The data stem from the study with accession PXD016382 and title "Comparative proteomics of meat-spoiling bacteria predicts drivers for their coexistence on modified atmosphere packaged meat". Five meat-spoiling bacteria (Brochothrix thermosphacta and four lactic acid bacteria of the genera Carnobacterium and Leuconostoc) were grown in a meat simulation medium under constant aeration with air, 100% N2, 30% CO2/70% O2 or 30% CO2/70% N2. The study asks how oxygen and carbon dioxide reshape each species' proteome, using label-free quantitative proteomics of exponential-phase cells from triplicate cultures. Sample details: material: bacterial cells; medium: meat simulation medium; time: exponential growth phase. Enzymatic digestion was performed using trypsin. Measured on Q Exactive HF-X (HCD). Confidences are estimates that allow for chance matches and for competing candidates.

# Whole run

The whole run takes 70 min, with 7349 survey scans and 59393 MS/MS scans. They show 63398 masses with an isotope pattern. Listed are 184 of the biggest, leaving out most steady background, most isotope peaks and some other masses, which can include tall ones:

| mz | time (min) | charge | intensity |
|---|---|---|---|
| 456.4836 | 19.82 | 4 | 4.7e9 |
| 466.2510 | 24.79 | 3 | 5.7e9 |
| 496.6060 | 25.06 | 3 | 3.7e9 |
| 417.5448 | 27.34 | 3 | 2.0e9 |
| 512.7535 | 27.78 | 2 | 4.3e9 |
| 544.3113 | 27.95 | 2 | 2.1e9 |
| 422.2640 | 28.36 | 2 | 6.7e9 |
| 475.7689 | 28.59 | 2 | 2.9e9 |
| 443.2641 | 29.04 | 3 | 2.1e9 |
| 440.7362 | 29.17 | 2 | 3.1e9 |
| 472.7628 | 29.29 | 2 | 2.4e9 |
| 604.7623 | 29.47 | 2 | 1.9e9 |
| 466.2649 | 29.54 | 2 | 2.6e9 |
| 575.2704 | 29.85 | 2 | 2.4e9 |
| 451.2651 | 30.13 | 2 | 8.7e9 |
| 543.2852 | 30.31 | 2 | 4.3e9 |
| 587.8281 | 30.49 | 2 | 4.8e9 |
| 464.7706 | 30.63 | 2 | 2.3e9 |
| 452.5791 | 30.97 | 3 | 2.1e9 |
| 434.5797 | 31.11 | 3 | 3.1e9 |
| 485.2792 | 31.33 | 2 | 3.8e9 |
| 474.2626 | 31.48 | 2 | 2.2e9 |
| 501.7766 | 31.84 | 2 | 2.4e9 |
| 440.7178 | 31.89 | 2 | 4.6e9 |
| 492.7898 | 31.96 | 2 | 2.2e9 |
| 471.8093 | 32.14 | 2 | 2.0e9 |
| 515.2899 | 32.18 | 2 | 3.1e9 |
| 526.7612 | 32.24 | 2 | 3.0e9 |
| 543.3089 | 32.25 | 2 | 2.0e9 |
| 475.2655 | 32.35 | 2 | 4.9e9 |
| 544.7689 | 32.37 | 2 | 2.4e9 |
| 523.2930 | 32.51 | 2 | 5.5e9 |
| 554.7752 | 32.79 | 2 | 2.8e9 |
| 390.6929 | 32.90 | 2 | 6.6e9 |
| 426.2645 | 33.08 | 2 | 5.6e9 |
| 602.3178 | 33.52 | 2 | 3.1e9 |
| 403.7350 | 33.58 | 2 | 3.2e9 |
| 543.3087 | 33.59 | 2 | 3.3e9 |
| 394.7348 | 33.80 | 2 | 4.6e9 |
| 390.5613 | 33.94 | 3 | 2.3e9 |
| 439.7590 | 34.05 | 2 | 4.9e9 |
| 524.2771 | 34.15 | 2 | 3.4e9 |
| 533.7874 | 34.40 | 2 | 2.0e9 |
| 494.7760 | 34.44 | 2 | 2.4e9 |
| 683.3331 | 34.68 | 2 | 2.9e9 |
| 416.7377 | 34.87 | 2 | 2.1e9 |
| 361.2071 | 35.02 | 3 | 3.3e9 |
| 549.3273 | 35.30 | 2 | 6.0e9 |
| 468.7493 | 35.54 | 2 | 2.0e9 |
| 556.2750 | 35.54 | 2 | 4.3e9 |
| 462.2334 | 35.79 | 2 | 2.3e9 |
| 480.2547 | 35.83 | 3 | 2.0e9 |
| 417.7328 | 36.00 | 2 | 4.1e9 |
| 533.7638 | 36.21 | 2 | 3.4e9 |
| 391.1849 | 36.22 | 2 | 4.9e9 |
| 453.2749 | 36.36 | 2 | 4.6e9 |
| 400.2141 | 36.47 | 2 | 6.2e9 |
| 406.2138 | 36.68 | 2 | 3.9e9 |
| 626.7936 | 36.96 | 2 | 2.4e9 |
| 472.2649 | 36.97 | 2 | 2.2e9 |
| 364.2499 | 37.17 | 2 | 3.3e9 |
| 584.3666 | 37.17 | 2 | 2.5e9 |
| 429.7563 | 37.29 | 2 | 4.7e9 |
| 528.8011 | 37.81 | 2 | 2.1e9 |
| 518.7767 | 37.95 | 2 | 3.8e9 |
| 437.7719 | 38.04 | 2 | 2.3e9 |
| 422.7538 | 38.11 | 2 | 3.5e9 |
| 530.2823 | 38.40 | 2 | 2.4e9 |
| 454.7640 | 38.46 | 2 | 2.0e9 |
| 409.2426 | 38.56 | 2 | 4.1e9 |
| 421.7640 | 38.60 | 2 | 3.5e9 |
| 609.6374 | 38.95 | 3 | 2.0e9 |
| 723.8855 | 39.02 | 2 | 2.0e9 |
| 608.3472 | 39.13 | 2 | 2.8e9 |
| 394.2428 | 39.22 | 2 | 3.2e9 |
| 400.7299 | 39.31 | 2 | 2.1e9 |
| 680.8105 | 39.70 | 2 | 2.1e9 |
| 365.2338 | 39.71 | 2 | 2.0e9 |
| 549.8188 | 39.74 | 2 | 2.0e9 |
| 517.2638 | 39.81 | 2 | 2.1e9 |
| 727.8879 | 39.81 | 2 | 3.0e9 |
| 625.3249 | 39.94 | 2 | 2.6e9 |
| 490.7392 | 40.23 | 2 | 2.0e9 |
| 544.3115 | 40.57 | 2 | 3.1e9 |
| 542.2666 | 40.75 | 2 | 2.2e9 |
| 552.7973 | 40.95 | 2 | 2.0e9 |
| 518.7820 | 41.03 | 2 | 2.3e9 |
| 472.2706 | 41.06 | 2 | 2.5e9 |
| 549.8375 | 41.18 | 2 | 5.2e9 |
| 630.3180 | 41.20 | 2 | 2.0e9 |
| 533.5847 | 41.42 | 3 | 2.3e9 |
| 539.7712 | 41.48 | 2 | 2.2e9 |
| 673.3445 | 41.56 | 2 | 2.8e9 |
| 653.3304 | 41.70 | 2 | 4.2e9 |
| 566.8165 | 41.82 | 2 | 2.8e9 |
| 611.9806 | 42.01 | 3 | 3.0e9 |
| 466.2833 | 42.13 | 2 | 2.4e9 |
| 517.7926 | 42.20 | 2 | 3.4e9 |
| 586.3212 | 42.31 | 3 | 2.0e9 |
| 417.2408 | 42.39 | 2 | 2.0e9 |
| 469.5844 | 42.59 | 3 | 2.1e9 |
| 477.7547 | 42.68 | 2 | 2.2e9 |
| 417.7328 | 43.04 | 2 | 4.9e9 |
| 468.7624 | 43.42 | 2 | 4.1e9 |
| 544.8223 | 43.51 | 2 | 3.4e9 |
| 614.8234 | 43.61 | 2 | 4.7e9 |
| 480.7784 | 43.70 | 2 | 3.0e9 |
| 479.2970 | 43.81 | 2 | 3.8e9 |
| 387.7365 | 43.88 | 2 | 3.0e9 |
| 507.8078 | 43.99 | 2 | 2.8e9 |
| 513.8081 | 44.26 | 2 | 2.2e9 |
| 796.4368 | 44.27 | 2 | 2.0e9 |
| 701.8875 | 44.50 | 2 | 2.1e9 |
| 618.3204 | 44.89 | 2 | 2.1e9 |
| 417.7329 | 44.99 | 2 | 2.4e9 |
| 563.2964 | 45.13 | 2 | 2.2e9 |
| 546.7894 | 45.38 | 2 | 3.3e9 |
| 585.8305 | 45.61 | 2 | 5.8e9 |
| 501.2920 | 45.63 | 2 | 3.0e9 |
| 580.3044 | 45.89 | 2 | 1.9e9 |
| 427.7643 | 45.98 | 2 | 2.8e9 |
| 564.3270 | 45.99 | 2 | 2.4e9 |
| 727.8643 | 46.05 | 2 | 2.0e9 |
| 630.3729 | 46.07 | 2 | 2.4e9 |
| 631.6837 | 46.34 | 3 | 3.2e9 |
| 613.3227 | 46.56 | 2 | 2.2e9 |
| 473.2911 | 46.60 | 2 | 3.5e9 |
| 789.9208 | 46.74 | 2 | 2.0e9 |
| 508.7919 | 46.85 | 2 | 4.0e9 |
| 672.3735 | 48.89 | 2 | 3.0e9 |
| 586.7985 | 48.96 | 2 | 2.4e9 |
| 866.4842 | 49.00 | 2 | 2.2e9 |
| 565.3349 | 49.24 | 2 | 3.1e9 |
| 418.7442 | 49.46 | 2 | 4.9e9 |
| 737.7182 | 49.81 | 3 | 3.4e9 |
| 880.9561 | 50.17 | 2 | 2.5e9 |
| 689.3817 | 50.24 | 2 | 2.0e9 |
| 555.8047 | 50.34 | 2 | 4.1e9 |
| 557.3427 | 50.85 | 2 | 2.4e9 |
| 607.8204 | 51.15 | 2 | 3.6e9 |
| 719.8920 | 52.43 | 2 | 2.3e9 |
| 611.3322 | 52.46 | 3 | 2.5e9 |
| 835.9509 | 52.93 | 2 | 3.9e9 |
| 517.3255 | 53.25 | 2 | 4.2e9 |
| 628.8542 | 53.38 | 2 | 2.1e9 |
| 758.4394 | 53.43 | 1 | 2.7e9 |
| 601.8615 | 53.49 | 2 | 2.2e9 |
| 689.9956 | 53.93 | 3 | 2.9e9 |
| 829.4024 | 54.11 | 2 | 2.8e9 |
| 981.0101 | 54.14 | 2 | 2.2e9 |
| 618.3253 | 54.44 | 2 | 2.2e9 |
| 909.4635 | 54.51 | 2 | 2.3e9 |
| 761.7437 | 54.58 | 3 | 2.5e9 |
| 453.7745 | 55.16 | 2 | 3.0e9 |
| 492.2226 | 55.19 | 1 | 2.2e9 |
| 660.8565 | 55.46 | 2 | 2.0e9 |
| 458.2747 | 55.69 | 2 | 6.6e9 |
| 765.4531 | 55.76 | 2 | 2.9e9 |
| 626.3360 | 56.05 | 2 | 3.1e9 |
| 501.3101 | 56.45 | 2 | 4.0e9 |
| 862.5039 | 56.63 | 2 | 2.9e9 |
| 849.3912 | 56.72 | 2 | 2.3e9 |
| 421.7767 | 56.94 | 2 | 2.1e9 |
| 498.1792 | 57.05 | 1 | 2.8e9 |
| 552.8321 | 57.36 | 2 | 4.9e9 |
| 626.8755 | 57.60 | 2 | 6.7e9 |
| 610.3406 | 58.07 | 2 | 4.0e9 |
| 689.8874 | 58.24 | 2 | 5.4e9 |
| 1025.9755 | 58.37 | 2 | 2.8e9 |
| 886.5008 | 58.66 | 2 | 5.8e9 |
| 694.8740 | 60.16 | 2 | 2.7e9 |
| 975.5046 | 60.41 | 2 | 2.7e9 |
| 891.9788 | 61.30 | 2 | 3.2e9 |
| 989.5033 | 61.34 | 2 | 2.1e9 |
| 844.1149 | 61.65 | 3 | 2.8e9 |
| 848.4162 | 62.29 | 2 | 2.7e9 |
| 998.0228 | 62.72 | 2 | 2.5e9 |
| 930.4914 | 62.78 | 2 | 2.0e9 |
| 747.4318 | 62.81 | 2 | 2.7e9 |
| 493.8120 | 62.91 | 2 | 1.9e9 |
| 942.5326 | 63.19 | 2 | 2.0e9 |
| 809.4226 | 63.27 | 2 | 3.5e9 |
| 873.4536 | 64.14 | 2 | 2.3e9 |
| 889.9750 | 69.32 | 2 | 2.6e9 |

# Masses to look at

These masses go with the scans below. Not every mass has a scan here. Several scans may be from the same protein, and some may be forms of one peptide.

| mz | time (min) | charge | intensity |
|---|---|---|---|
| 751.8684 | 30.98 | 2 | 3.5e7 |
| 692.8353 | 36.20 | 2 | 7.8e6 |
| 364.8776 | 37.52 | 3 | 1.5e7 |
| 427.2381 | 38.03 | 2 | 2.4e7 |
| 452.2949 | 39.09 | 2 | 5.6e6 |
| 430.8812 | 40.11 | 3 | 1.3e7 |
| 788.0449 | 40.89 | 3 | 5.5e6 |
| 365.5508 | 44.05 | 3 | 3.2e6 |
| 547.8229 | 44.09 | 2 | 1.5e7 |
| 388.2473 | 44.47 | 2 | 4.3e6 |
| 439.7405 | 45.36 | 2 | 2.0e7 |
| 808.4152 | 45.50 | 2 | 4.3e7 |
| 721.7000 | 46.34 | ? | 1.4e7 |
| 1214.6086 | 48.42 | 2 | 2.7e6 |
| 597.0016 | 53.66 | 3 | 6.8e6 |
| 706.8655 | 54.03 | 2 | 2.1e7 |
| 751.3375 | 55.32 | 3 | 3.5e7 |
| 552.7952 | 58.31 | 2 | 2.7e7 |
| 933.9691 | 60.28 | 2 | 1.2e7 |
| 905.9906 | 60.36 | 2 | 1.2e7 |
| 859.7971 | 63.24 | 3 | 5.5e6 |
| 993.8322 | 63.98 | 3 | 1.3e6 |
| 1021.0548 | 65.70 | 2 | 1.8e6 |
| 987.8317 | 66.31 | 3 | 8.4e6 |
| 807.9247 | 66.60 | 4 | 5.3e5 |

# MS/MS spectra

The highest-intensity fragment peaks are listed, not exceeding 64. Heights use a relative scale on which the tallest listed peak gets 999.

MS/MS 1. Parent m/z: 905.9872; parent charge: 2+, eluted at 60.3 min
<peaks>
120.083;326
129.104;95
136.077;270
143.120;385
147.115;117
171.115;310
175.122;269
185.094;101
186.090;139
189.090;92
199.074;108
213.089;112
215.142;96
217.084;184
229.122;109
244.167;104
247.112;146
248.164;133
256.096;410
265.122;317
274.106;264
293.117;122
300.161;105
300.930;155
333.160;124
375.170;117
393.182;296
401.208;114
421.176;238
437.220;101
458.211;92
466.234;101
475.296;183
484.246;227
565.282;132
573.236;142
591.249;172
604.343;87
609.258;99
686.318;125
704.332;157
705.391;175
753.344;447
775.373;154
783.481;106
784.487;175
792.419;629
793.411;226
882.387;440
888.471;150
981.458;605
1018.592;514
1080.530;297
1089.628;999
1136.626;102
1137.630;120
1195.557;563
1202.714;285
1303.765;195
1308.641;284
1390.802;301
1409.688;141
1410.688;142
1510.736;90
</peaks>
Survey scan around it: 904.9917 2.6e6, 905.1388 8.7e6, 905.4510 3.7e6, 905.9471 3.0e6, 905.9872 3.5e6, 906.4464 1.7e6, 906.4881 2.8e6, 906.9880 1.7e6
Ion assignments:
imm. F: 120.083
y1-H2O: 129.104
y1: 147.115
a2: 189.090
b2-H2O: 199.074
int. TI: 215.142
b2: 217.084
y2: 248.164
b3-H2O: 256.096
b3: 274.106
a4: 393.182
b4: 421.176
y4: 475.296
b6-H2O: 591.249
y5: 604.343
b6: 609.258
b7-H2O: 704.332
y6: 705.391
b8-H2O: 775.373
y7: 792.419
y8-NH3: 888.471
y9: 1018.592
y10: 1089.628
y11: 1202.714
y12: 1303.765
y13: 1390.802
Plausible peptides: {"DTGFSTIAILSTENLTK": 0.99}
Protein: GTP diphosphokinase (KIJ12_02345, A0A9Q3SX77)
Probably mixed in: GIETTLDVVEGMQFDR [z=2] - b2 171.115, y1 175.122, b3 300.161, b4 401.208, y3 437.220, y4 565.282, y6 753.344, y7 882.387, y8 981.458, y9 1080.530, y10 1195.557, y11 1308.641, y12 1409.688, y13 1510.736

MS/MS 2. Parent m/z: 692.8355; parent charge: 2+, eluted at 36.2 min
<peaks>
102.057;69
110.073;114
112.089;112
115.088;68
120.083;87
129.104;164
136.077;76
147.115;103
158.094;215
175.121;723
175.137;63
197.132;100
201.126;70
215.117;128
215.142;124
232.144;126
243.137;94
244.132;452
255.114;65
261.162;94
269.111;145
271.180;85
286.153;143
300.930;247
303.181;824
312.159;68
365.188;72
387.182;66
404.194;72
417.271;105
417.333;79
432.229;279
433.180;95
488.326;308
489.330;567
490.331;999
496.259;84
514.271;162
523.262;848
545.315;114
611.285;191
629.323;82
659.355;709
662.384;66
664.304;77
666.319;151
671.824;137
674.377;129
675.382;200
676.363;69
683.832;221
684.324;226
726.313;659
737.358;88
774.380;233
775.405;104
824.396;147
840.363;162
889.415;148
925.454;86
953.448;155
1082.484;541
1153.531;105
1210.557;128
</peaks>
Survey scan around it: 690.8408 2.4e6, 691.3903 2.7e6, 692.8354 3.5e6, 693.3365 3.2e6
Ion assignments:
imm. E: 102.057
imm. R-NH3: 112.089
y1-NH3: 158.094
y1: 175.121
a2: 197.132
y2-NH3: 215.117
int. IE-CO: 215.142
y2: 232.144
int. IE: 243.137
y3-NH3: 286.153
y3: 303.181
a3: 312.159
y4: 432.229
b4: 496.259
y9²⁺: 523.262
y5: 545.315
b5: 611.285
y6: 659.355
precursor-H2O²⁺: 683.832
precursor-NH3²⁺: 684.324
b6: 726.313
y7: 774.380
b7: 840.363
y8: 889.415
a8: 925.454
b8: 953.448
b9: 1082.484
b10: 1153.531
b11: 1210.557
Plausible peptides: {"(pyro)-QLDRDDNIEAGR": 0.99}
Protein: GTP diphosphokinase (KIJ12_02345, A0A9Q3SX77)

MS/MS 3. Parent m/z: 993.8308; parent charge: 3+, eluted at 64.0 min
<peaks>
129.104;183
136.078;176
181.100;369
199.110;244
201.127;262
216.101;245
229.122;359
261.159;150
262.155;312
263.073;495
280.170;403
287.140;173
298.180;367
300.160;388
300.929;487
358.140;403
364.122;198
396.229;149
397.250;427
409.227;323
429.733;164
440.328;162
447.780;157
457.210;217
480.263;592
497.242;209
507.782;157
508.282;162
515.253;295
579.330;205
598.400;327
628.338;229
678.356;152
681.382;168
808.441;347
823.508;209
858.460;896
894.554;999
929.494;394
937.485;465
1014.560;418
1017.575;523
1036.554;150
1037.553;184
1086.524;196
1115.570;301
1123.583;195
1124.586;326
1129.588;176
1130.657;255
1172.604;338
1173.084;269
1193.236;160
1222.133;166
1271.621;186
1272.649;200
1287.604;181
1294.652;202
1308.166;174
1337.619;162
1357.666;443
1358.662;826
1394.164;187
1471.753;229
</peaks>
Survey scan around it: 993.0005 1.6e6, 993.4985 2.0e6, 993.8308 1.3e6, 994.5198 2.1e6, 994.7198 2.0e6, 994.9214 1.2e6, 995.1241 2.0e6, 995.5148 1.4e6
Ion assignments: no assignments
Plausible peptides: no reliable match

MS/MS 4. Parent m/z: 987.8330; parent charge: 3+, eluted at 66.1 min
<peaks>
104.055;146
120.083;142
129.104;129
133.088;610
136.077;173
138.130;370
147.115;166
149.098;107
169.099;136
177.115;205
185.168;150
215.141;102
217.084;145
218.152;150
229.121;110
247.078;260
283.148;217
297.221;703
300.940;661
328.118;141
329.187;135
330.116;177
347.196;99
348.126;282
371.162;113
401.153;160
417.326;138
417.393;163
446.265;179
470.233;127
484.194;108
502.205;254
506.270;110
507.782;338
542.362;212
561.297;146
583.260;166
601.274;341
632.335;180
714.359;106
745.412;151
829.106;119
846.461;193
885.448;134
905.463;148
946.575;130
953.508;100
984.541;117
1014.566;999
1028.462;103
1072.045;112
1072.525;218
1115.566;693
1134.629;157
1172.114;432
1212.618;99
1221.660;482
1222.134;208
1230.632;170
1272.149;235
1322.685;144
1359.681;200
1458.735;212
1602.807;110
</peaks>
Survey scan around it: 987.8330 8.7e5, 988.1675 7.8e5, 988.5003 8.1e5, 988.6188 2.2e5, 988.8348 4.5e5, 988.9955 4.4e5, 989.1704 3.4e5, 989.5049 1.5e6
Ion assignments:
imm. M: 104.055
y1-H2O: 129.104
imm. Y: 136.077
y1: 147.115
int. PA: 169.099
int. TL: 215.141
int. DT: 217.084
y2: 218.152
int. VE: 229.121
b2: 247.078
y3-H2O: 329.187
b3-H2O: 330.116
y3: 347.196
b3: 348.126
b4-H2O: 401.153
y4: 446.265
b5-H2O: 502.205
y10²⁺: 507.782
y5: 561.297
b6-H2O: 601.274
y6: 632.335
b7-H2O: 714.359
y7: 745.412
y8: 846.461
y17²⁺: 905.463
y10: 1014.566
y20²⁺: 1072.045
y21²⁺: 1115.566
y22²⁺: 1172.114
y12-H2O: 1212.618
y23²⁺: 1221.660
y12: 1230.632
y24²⁺: 1272.149
y13: 1359.681
y14: 1458.735
b15: 1602.807
Plausible peptides: {"MDTATVISGYLHDVVEDTPATLADVEAK": 0.99}
Protein: GTP diphosphokinase (KIJ12_02345, A0A9Q3SX77)

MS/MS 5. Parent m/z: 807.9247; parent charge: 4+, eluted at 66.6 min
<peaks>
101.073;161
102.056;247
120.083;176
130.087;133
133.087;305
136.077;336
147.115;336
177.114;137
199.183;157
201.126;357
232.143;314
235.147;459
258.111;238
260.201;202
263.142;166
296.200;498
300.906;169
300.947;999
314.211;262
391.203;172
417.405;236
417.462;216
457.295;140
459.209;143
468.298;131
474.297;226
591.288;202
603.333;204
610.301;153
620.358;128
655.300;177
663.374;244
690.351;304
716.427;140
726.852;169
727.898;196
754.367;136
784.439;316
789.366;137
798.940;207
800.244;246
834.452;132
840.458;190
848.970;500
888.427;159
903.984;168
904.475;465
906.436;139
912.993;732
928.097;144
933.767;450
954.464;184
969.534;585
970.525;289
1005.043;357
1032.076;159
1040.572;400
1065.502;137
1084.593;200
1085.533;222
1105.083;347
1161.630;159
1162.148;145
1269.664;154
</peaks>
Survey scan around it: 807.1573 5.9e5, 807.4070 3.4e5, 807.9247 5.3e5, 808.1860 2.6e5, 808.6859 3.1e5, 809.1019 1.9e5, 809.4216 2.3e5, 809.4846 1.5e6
Ion assignments:
imm. Q: 101.073
imm. E: 102.056
y1-NH3: 130.087
imm. Y: 136.077
y1: 147.115
a2: 235.147
int. QE: 258.111
b2: 263.142
b3: 391.203
y4: 457.295
int. SEIE: 459.209
b5: 591.288
y5-NH3: 603.333
y5: 620.358
y11²⁺: 663.374
b6: 690.351
y12²⁺: 727.898
y13²⁺: 784.439
y7: 834.452
y14-NH3²⁺: 840.458
y14²⁺: 848.970
b8-H2O: 888.427
y15-H2O²⁺: 903.984
y15-NH3²⁺: 904.475
b8: 906.436
y15²⁺: 912.993
y16²⁺: 969.534
y17²⁺: 1005.043
y18-NH3²⁺: 1032.076
y18²⁺: 1040.572
y9: 1084.593
y19²⁺: 1105.083
y20²⁺: 1161.630
y22²⁺: 1269.664
Plausible peptides: {"YVQEAVSEIEAAIQELELQHIDVYGRPK as its M+1 isotope": 0.90}
Protein: GTP diphosphokinase (KIJ12_02345, A0A9Q3SX77)

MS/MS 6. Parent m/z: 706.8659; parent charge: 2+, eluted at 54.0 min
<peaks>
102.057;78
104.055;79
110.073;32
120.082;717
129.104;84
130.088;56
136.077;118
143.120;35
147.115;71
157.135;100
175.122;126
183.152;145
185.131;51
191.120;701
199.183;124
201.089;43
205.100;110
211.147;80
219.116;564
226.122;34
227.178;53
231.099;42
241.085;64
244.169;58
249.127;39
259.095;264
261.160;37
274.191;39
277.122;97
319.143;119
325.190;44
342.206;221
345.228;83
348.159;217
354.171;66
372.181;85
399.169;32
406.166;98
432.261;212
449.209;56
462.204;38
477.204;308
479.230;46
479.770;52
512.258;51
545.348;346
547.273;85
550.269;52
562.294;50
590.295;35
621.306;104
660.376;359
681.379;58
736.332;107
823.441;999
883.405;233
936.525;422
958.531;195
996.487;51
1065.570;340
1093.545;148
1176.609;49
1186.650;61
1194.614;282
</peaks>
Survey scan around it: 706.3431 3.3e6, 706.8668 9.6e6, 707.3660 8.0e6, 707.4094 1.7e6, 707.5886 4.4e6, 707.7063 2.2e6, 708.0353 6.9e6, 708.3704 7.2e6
Ion assignments:
imm. E: 102.057
imm. F: 120.082
imm. Y: 136.077
y1: 175.122
a2: 191.120
b2: 219.116
int. EE-CO: 231.099
int. EE-H2O: 241.085
int. FE-CO: 249.127
int. EE: 259.095
y2: 274.191
int. FE: 277.122
y3: 345.228
b3: 348.159
int. EEI-H2O: 354.171
int. EEI: 372.181
int. FEE: 406.166
y4: 432.261
a4: 449.209
b4: 477.204
y5: 545.348
a5: 562.294
b5: 590.295
y6: 660.376
y7: 823.441
y8: 936.525
y9: 1065.570
y10-H2O: 1176.609
y10: 1194.614
Plausible peptides: {"AFEEIYDLSAVR": 0.99}
Protein: GTP diphosphokinase (KIJ12_02345, A0A9Q3SX77)

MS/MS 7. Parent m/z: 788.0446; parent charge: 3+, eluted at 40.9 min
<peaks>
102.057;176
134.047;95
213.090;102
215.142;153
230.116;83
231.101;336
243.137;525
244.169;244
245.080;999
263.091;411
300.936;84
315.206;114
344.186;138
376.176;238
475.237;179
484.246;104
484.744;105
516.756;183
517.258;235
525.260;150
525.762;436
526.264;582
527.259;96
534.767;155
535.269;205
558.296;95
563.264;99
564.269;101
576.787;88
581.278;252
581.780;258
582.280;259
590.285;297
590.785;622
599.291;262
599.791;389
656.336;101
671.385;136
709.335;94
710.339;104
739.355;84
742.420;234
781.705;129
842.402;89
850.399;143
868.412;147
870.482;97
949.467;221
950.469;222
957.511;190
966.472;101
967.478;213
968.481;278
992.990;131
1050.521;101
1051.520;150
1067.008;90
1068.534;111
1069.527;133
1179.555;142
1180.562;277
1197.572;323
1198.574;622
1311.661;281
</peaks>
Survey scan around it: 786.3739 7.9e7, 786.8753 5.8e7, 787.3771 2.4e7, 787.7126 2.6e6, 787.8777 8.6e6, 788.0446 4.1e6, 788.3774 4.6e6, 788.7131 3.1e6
Ion assignments: no assignments
Plausible peptides: no confident match

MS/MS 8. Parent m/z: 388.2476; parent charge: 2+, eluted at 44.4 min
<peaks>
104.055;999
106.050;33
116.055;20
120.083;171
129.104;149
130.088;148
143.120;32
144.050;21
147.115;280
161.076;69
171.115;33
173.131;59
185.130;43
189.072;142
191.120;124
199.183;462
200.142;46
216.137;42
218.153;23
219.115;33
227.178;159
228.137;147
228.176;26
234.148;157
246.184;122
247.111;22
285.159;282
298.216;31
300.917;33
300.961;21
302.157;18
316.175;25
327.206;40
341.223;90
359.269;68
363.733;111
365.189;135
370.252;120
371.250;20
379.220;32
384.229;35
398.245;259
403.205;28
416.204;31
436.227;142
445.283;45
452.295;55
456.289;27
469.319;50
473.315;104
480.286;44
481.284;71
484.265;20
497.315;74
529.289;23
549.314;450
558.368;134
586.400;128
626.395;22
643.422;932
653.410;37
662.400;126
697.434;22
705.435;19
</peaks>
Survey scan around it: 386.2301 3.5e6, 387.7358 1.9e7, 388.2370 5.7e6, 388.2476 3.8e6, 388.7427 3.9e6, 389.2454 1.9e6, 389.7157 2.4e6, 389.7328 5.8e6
Ion assignments:
imm. M: 104.055
y1-H2O: 129.104
y1-NH3: 130.088
y1: 147.115
int. LA: 185.130
a2: 199.183
y2-H2O: 216.137
b2: 227.178
y2: 234.148
int. LLA: 298.216
int. LAM: 316.175
y3: 365.189
int. LAMS: 403.205
y4: 436.227
y5: 549.314
y6: 662.400
Plausible peptides: {"LLLAMSK": 0.99}
Protein: GTP diphosphokinase (KIJ12_02345, A0A9Q3SX77)
Probably mixed in: MGLNLVK [z=2] - b2 189.072, y2 246.184, b3 302.157, y3 359.269, b4 416.204, y4 473.315, b5 529.289, y5 586.400, y6 643.422

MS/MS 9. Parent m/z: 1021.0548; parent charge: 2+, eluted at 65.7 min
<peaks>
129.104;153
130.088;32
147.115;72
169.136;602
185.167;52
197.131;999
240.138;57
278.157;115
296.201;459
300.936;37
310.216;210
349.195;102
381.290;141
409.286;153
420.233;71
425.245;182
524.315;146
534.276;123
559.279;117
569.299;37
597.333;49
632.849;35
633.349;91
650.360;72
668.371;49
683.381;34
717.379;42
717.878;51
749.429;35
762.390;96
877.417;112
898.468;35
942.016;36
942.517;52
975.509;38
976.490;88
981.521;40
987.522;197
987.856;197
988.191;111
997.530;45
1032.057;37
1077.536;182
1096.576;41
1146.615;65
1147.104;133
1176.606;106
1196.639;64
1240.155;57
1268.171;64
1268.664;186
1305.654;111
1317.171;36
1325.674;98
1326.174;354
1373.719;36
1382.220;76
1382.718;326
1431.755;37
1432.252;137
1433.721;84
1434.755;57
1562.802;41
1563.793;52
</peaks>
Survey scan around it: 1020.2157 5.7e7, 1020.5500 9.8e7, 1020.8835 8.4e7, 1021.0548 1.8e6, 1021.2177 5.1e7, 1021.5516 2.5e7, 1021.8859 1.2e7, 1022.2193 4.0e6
Ion assignments: no assignments
Plausible peptides: not identified

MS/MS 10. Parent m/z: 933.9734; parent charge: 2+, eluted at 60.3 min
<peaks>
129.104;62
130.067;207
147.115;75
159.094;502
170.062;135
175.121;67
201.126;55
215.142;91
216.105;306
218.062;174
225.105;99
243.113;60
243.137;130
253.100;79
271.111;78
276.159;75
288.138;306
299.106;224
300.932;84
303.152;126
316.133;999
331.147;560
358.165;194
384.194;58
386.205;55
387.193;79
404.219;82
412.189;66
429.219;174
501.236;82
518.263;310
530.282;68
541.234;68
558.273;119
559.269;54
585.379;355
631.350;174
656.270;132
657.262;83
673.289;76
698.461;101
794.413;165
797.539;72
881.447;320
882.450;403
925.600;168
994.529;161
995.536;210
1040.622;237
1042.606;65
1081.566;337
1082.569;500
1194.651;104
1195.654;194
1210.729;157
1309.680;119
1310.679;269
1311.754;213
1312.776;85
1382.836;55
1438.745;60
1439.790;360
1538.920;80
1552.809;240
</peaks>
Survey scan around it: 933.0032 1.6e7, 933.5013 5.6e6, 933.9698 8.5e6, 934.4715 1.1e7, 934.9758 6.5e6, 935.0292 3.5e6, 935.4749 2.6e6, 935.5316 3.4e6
Ion assignments:
y1-H2O: 129.104
y1: 147.115
imm. W: 159.094
y2: 276.159
a2: 288.138
b2: 316.133
int. LED: 358.165
y3-H2O: 386.205
y3-NH3: 387.193
y3: 404.219
b3: 429.219
y4-NH3: 501.236
y4: 518.263
y5: 631.350
b5: 673.289
y6: 794.413
y7: 881.447
y8: 994.529
y9: 1081.566
y10: 1194.651
y11: 1309.680
Plausible peptides: {"WELEDLSLSYLNQEK": 0.99}
Protein: GTP diphosphokinase (KIJ12_02345, A0A9Q3SX77)

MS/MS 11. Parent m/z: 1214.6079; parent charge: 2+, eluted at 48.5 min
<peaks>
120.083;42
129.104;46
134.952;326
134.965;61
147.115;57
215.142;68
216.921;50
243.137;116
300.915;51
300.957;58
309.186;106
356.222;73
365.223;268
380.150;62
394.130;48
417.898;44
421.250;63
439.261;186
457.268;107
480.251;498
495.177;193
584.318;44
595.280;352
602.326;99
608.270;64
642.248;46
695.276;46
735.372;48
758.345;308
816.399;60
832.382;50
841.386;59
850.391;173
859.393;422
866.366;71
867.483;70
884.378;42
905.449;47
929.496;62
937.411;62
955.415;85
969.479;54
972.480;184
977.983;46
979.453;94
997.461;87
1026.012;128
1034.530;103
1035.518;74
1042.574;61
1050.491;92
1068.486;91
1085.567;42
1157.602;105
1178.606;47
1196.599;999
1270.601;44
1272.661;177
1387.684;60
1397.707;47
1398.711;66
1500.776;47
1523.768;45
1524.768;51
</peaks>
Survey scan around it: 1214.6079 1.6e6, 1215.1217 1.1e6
Ion assignments: no assignments
Plausible peptides: none found

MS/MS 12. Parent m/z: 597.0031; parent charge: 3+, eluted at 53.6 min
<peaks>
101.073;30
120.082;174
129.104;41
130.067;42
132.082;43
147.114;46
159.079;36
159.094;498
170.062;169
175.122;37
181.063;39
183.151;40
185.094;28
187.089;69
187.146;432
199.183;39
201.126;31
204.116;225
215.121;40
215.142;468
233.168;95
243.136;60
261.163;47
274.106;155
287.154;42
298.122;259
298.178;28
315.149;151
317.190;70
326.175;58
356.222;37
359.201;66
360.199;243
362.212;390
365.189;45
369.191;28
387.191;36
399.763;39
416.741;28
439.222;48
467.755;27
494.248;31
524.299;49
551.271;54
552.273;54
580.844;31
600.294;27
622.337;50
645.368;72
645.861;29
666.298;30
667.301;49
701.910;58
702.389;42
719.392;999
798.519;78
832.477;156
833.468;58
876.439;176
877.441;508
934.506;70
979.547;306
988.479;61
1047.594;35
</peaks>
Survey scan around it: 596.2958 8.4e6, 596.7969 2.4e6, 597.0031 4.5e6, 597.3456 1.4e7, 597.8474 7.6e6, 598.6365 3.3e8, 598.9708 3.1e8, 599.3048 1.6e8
Ion assignments:
b2: 159.079
y1: 175.122
b3: 274.106
y3: 359.201
b4: 387.191
y9²⁺: 467.755
y10²⁺: 524.299
y11²⁺: 580.844
y6: 645.368
y13²⁺: 701.910
y8: 833.468
y9: 934.506
y10: 1047.594
Plausible peptides: {"TGDIIEIITSTSAKPSR": 0.90}
Protein: GTP diphosphokinase (KIJ12_02345, A0A9Q3SX77)
Probably mixed in: WQPIDWSMK [z=2] - y1 147.114, b2 315.149, y3 365.189, y4 551.271, y5 666.298, y7 876.439

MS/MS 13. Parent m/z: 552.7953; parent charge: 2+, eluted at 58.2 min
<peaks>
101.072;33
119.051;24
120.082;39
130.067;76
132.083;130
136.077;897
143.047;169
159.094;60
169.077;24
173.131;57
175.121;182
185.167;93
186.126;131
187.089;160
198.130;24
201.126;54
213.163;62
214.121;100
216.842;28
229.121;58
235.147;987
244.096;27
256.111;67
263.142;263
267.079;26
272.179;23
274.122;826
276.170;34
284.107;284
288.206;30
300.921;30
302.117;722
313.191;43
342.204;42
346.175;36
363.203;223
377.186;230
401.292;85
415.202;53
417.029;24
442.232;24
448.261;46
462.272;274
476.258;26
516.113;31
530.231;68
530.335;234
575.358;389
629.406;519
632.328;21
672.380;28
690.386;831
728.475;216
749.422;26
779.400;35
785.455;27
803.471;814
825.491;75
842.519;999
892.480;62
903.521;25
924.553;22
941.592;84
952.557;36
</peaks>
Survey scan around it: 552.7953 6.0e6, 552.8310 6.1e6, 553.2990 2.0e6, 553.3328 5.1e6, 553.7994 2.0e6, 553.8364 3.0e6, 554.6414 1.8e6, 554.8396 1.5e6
Ion assignments:
imm. W: 159.094
y1: 175.121
int. LV-CO: 185.167
int. LD-CO: 201.126
int. LV: 213.163
int. LD: 229.121
a2: 274.122
y2: 276.170
b2-H2O: 284.107
b2: 302.117
int. LDL: 342.204
y3-NH3: 346.175
y3: 363.203
b3: 415.202
y4: 462.272
b4: 530.231
y5: 575.358
y6-H2O: 672.380
y6: 690.386
y7-H2O: 785.455
y7: 803.471
Plausible peptides: {"DWLDLVSTR": 0.99}
Protein: GTP diphosphokinase (KIJ12_02345, A0A9Q3SX77)
Probably mixed in: YVNVVELLR [z=2] - b2 263.142, y2 288.206, b3 377.186, y3 401.292, b4 476.258, y4 530.335, y5 629.406, y6 728.475, y7 842.519, y8 941.592

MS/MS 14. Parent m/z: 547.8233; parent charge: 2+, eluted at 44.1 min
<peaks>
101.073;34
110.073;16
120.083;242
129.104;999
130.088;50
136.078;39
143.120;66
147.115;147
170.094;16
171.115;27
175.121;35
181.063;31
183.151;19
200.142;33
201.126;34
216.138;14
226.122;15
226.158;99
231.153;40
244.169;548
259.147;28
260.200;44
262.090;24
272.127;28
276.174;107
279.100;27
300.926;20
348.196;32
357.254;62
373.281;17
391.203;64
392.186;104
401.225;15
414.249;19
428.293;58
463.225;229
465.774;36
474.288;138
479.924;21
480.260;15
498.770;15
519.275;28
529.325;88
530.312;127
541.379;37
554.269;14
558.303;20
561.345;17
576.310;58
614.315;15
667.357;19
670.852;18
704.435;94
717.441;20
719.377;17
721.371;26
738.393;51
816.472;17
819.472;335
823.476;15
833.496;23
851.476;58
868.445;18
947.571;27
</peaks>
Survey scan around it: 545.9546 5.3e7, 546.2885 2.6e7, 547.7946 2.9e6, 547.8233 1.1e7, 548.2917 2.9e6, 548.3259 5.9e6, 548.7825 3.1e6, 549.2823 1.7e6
Ion assignments:
imm. F: 120.083
y1-H2O: 129.104
y1-NH3: 130.088
imm. Y: 136.078
y1: 147.115
y2-H2O: 226.158
y2: 244.169
b2-NH3: 259.147
b2: 276.174
int. DY: 279.100
int. YIA: 348.196
y3: 357.254
b3: 391.203
int. DYI: 392.186
y4: 428.293
int. DYIA: 463.225
y8-NH3²⁺: 465.774
y8²⁺: 474.288
y5: 541.379
b4: 554.269
b5: 667.357
b6-NH3: 721.371
b6: 738.393
y7: 819.472
b7: 851.476
y8: 947.571
Plausible peptides: {"FKDYIALPK": 0.99}
Protein: GTP diphosphokinase (KIJ12_02345, A0A9Q3SX77)

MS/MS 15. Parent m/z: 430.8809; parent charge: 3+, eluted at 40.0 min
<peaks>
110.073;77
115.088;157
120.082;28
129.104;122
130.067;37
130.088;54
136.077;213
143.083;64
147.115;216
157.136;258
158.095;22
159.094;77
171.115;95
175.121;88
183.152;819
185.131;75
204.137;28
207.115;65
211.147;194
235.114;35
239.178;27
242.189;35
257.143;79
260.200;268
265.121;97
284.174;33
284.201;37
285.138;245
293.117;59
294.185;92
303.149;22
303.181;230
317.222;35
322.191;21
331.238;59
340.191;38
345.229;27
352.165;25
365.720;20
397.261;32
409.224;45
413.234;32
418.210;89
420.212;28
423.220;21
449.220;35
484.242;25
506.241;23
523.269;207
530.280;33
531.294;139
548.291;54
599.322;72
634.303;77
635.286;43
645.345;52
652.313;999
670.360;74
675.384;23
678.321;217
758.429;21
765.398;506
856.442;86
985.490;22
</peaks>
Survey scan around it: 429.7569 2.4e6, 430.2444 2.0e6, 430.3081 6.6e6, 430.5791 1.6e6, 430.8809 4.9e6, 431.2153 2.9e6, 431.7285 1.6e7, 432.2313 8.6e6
Ion assignments:
imm. H: 110.073
a2: 115.088
y1-H2O: 129.104
y1-NH3: 130.088
imm. Y: 136.077
b2: 143.083
y1: 147.115
imm. W: 159.094
y2: 284.174
y3: 397.261
y7-NH3²⁺: 420.212
y8-H2O²⁺: 484.242
y5: 599.322
y6: 670.360
y7: 856.442
y8: 985.490
Plausible peptides: {"AAYEWASDLHK": 0.99}
Protein: GTP diphosphokinase (KIJ12_02345, A0A9Q3SX77)

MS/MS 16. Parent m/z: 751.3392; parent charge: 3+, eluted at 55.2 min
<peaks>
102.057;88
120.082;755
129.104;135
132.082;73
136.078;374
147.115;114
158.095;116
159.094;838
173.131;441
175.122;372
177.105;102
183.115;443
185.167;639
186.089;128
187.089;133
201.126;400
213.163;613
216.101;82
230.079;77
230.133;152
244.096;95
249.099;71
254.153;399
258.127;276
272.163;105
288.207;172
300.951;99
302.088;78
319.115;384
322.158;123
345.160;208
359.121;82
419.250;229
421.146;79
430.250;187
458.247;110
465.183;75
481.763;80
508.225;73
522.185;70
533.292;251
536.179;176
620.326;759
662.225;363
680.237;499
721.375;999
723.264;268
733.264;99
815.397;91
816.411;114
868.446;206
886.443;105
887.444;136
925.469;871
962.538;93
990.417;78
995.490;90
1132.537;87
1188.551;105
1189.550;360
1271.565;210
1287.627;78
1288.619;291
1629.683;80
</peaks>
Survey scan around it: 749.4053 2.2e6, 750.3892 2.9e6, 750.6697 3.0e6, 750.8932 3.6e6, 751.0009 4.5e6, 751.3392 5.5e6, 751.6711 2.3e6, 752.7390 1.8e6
Ion assignments: no assignments
Plausible peptides: not identified

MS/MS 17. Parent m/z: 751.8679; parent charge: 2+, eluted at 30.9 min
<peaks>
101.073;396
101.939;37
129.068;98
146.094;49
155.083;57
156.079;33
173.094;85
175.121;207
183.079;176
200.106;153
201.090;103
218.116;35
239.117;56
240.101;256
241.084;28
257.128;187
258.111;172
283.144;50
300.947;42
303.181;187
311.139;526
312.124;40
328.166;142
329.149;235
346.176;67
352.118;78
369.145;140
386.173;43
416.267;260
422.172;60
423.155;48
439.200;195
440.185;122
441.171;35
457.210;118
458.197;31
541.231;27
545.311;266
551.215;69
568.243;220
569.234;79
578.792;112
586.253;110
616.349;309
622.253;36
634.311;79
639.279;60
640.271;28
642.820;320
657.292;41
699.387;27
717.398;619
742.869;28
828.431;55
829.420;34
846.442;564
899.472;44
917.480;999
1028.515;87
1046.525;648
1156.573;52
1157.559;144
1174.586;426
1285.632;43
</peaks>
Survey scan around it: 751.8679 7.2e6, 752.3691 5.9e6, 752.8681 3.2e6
Ion assignments:
imm. Q: 101.073
a2: 173.094
y1: 175.121
b2-H2O: 183.079
int. AQ: 200.106
b2: 201.090
int. QE-H2O: 240.101
int. QQ: 257.128
int. QE: 258.111
y2: 303.181
b3-H2O: 311.139
b3-NH3: 312.124
int. AQQ: 328.166
b3: 329.149
int. QQE: 386.173
y3: 416.267
b4-H2O: 439.200
b4-NH3: 440.185
b4: 457.210
int. QEAE: 458.197
y4: 545.311
b5-H2O: 568.243
y10-H2O²⁺: 578.792
b5: 586.253
y5: 616.349
b6-H2O: 639.279
b6-NH3: 640.271
y11-H2O²⁺: 642.820
b6: 657.292
y6-H2O: 699.387
y6: 717.398
precursor-H2O²⁺: 742.869
y7-H2O: 828.431
y7-NH3: 829.420
y7: 846.442
y8-H2O: 899.472
y8: 917.480
y9-H2O: 1028.515
y9: 1046.525
y10-H2O: 1156.573
y10-NH3: 1157.559
y10: 1174.586
Plausible peptides: {"EAQQEAETAELQR": 0.99}
Protein: GTP diphosphokinase (KIJ12_02345, A0A9Q3SX77)

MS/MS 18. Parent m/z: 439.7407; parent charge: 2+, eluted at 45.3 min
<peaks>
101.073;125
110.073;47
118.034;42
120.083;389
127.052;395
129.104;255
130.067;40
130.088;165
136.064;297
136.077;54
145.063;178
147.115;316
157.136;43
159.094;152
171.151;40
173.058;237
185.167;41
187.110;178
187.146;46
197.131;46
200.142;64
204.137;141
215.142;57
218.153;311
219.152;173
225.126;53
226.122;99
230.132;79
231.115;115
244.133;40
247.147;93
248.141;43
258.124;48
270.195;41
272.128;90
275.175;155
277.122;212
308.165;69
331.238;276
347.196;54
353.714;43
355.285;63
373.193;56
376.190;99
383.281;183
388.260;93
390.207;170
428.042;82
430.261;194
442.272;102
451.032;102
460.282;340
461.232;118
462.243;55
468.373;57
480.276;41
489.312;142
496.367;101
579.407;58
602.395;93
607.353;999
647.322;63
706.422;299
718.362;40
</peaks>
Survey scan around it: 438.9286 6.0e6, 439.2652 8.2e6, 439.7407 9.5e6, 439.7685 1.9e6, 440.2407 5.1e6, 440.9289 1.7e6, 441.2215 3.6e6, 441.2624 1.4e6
Ion assignments:
imm. F: 120.083
y1-H2O: 129.104
y1-NH3: 130.088
a2: 145.063
y1: 147.115
b2: 173.058
y2-H2O: 200.142
y2: 218.153
int. VF-CO: 219.152
a3: 244.133
int. VF: 247.147
b3: 272.128
int. FE: 277.122
y3: 331.238
y6²⁺: 353.714
int. VFE: 376.190
int. FEL: 390.207
y4-H2O: 442.272
y4: 460.282
y5: 607.353
y6: 706.422
Plausible peptides: {"GDVFELAK": 0.99}
Protein: GTP diphosphokinase (KIJ12_02345, A0A9Q3SX77)

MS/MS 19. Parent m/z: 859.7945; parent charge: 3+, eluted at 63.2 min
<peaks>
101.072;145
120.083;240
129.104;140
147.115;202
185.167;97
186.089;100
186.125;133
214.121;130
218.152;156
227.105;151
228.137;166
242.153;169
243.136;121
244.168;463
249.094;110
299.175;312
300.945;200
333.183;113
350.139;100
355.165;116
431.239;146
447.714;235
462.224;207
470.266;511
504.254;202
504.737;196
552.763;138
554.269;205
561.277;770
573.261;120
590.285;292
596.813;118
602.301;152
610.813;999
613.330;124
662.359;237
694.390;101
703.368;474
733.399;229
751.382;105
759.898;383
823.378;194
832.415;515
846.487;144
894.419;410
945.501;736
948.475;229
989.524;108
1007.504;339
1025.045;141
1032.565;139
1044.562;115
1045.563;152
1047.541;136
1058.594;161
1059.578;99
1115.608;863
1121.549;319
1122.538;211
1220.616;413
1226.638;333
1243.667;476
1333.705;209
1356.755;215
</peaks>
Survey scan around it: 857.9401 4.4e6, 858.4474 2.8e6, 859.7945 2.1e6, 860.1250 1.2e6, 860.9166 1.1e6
Ion assignments:
imm. Q: 101.072
y1-H2O: 129.104
y1: 147.115
int. QG: 186.089
int. NV-CO: 186.125
int. NV: 214.121
y2: 218.152
b2: 228.137
int. IQ: 242.153
int. LE: 243.136
int. ALN: 299.175
y3: 333.183
b8²⁺: 447.714
y4: 462.224
b9²⁺: 504.254
b10-NH3²⁺: 552.763
b10²⁺: 561.277
y5-NH3: 573.261
y5: 590.285
b11-NH3²⁺: 602.301
b11²⁺: 610.813
y11-H2O²⁺: 613.330
y6: 703.368
b14-NH3²⁺: 751.382
b14²⁺: 759.898
b7: 823.378
y7: 832.415
b8: 894.419
y8: 945.501
b9: 1007.504
y9: 1058.594
y10: 1115.608
b10: 1121.549
b11: 1220.616
y11-NH3: 1226.638
y11: 1243.667
b12: 1333.705
y12: 1356.755
Plausible peptides: {"INDHSQQALNVIQGILELQEDAK as its M+1 isotope": 0.99}
Protein: GTP diphosphokinase (KIJ12_02345, A0A9Q3SX77)

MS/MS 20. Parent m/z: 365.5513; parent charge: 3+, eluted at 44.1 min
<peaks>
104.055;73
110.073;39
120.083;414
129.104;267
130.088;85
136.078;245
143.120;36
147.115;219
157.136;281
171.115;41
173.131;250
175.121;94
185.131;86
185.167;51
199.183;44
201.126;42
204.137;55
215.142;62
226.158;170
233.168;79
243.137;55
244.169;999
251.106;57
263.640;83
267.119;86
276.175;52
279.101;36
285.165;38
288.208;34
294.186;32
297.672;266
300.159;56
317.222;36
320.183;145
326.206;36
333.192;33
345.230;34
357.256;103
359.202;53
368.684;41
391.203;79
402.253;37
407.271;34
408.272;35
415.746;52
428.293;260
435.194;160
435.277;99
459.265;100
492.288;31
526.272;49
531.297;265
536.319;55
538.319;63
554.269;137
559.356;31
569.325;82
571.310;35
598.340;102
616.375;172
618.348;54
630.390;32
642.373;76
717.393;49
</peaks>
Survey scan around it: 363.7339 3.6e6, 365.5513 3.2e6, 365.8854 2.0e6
The same neutral mass as scan 14, in a different charge state and at about the same time. Recurring here: that scan's b2, b3, b4, y1, y2, y3 and y4.
Ion assignments:
imm. F: 120.083
y1-H2O: 129.104
y1-NH3: 130.088
imm. Y: 136.078
y1: 147.115
y2-H2O: 226.158
y2: 244.169
b2: 276.175
y3: 357.256
b3: 391.203
y4: 428.293
a4: 526.272
b4: 554.269
Plausible peptides: {"FKDYIALPK": 0.99}
Protein: GTP diphosphokinase (KIJ12_02345, A0A9Q3SX77)

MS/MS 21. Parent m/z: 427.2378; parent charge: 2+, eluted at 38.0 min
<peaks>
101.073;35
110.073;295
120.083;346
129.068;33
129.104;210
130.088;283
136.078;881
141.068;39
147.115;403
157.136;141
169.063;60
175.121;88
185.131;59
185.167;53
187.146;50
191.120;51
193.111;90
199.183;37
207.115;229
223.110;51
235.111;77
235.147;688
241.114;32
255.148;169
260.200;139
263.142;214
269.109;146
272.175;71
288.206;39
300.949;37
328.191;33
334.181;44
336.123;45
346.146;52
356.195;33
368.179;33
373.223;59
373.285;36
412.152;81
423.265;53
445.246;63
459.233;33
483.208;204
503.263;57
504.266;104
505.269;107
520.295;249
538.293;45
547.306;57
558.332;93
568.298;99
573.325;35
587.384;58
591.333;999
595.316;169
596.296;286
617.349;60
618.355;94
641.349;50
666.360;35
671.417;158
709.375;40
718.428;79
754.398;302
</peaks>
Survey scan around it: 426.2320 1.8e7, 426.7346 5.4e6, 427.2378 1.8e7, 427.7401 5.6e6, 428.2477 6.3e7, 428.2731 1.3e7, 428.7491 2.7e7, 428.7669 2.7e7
Ion assignments:
imm. F: 120.083
imm. Y: 136.078
y1: 175.121
int. YA-CO: 207.115
int. YA: 235.111
a2: 235.147
y2-NH3: 255.148
b2: 263.142
y2: 272.175
b3: 334.181
y3-NH3: 356.195
y3: 373.223
y4-NH3: 503.263
y4: 520.295
y5-H2O: 573.325
y5: 591.333
y6: 754.398
Plausible peptides: {"VYAFTPR": 0.99}
Protein: GTP diphosphokinase (KIJ12_02345, A0A9Q3SX77)

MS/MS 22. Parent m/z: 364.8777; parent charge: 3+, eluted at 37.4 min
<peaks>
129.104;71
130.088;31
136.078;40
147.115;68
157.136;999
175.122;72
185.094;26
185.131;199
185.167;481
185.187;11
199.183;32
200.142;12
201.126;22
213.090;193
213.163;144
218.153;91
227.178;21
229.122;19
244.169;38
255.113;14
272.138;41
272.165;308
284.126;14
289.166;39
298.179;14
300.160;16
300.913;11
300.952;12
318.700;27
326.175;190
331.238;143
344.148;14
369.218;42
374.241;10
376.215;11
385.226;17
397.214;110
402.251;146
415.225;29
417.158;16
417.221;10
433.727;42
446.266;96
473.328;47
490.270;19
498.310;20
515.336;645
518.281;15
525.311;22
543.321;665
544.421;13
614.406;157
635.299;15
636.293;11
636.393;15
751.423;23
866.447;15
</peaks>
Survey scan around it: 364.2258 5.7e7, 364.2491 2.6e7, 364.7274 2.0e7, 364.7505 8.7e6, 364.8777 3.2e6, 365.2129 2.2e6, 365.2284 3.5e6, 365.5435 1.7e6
Ion assignments:
imm. Y: 136.078
y1: 175.122
a2: 199.183
y3-NH3²⁺: 200.142
b2: 227.178
y5²⁺: 318.700
y6²⁺: 376.215
y7²⁺: 433.727
y4: 473.328
y8²⁺: 490.270
y5: 636.393
y6: 751.423
y7: 866.447
Plausible peptides: {"ILDDYGLKR": 0.90}
Protein: Endoribonuclease YbeY (ybeY, A0A9Q3XUN5)

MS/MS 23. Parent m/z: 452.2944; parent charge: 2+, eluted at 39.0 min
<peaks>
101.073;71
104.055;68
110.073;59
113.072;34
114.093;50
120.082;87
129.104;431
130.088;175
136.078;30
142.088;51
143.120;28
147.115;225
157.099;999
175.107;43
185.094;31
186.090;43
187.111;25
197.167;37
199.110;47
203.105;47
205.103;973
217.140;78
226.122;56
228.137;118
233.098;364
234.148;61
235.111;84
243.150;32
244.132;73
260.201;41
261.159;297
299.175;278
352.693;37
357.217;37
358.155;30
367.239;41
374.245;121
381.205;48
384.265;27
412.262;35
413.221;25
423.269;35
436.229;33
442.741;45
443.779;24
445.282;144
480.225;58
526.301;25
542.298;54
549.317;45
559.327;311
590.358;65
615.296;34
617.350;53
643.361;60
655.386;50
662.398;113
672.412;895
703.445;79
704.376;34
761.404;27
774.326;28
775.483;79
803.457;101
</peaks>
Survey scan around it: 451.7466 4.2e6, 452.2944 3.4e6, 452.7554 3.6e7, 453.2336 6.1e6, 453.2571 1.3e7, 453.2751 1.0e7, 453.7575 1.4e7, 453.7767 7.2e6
Against scan 8, this peptide measures about 128.09 Da heavier. Shared peaks include that scan's y1, y2, y4, y5 and y6.
Ion assignments:
imm. M: 104.055
y1-H2O: 129.104
y1-NH3: 130.088
y1: 147.115
y2: 234.148
y4: 436.229
precursor-NH3²⁺: 443.779
y5: 549.317
y6: 662.398
y7: 775.483
Plausible peptides: {"KLLLAMSK": 0.90}
Protein: GTP diphosphokinase (KIJ12_02345, A0A9Q3SX77)
Probably mixed in: TMLNALNK [z=2] - b2 233.098, y2 261.159, y3 374.245, y4 445.282, y5 559.327, y6 672.412, y7 803.457

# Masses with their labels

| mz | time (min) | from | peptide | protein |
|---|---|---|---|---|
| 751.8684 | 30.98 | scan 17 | EAQQEAETAELQR | GTP diphosphokinase (A0A9Q3SX77) |
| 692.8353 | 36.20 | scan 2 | (pyro)-QLDRDDNIEAGR | GTP diphosphokinase (A0A9Q3SX77) |
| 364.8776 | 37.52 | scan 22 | ILDDYGLKR | ybeY |
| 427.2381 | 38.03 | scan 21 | VYAFTPR | GTP diphosphokinase (A0A9Q3SX77) |
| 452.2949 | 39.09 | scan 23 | KLLLAMSK | GTP diphosphokinase (A0A9Q3SX77) |
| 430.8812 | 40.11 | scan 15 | AAYEWASDLHK | GTP diphosphokinase (A0A9Q3SX77) |
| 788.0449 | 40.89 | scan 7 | unassigned | - |
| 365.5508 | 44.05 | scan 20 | FKDYIALPK | GTP diphosphokinase (A0A9Q3SX77) |
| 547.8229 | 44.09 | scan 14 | FKDYIALPK | GTP diphosphokinase (A0A9Q3SX77) |
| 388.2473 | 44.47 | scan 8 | LLLAMSK | GTP diphosphokinase (A0A9Q3SX77) |
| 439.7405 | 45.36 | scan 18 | GDVFELAK | GTP diphosphokinase (A0A9Q3SX77) |
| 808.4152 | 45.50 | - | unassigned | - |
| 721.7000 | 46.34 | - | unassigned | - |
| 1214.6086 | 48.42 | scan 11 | unassigned | - |
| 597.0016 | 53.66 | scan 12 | TGDIIEIITSTSAKPSR | GTP diphosphokinase (A0A9Q3SX77) |
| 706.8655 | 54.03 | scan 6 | AFEEIYDLSAVR | GTP diphosphokinase (A0A9Q3SX77) |
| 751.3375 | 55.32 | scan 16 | unassigned | - |
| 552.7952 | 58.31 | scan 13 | DWLDLVSTR | GTP diphosphokinase (A0A9Q3SX77) |
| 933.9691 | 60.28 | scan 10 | WELEDLSLSYLNQEK | GTP diphosphokinase (A0A9Q3SX77) |
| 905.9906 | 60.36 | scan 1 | DTGFSTIAILSTENLTK | GTP diphosphokinase (A0A9Q3SX77) |
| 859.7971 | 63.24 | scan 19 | INDHSQQALNVIQGILELQEDAK as its M+1 isotope | GTP diphosphokinase (A0A9Q3SX77) |
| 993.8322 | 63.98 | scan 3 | unassigned | - |
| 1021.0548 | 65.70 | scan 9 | unassigned | - |
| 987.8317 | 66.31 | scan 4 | MDTATVISGYLHDVVEDTPATLADVEAK | GTP diphosphokinase (A0A9Q3SX77) |
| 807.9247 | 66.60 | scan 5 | YVQEAVSEIEAAIQELELQHIDVYGRPK as its M+1 isotope | GTP diphosphokinase (A0A9Q3SX77) |

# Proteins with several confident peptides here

- Scans 1, 2, 4, 5, 6, 8, 10, 12, 13, 14, 15, 17, 18, 19, 20, 21 and 23: 16 peptides of GTP diphosphokinase (KIJ12_02345, A0A9Q3SX77). These scans cover residues 30-40, 66-93, 126-133, 185-199, 217-244, 259-270, 297-305, 359-381, 399-413, 450-475, 487-498, 507-523 and 560-572 of its 745 residues.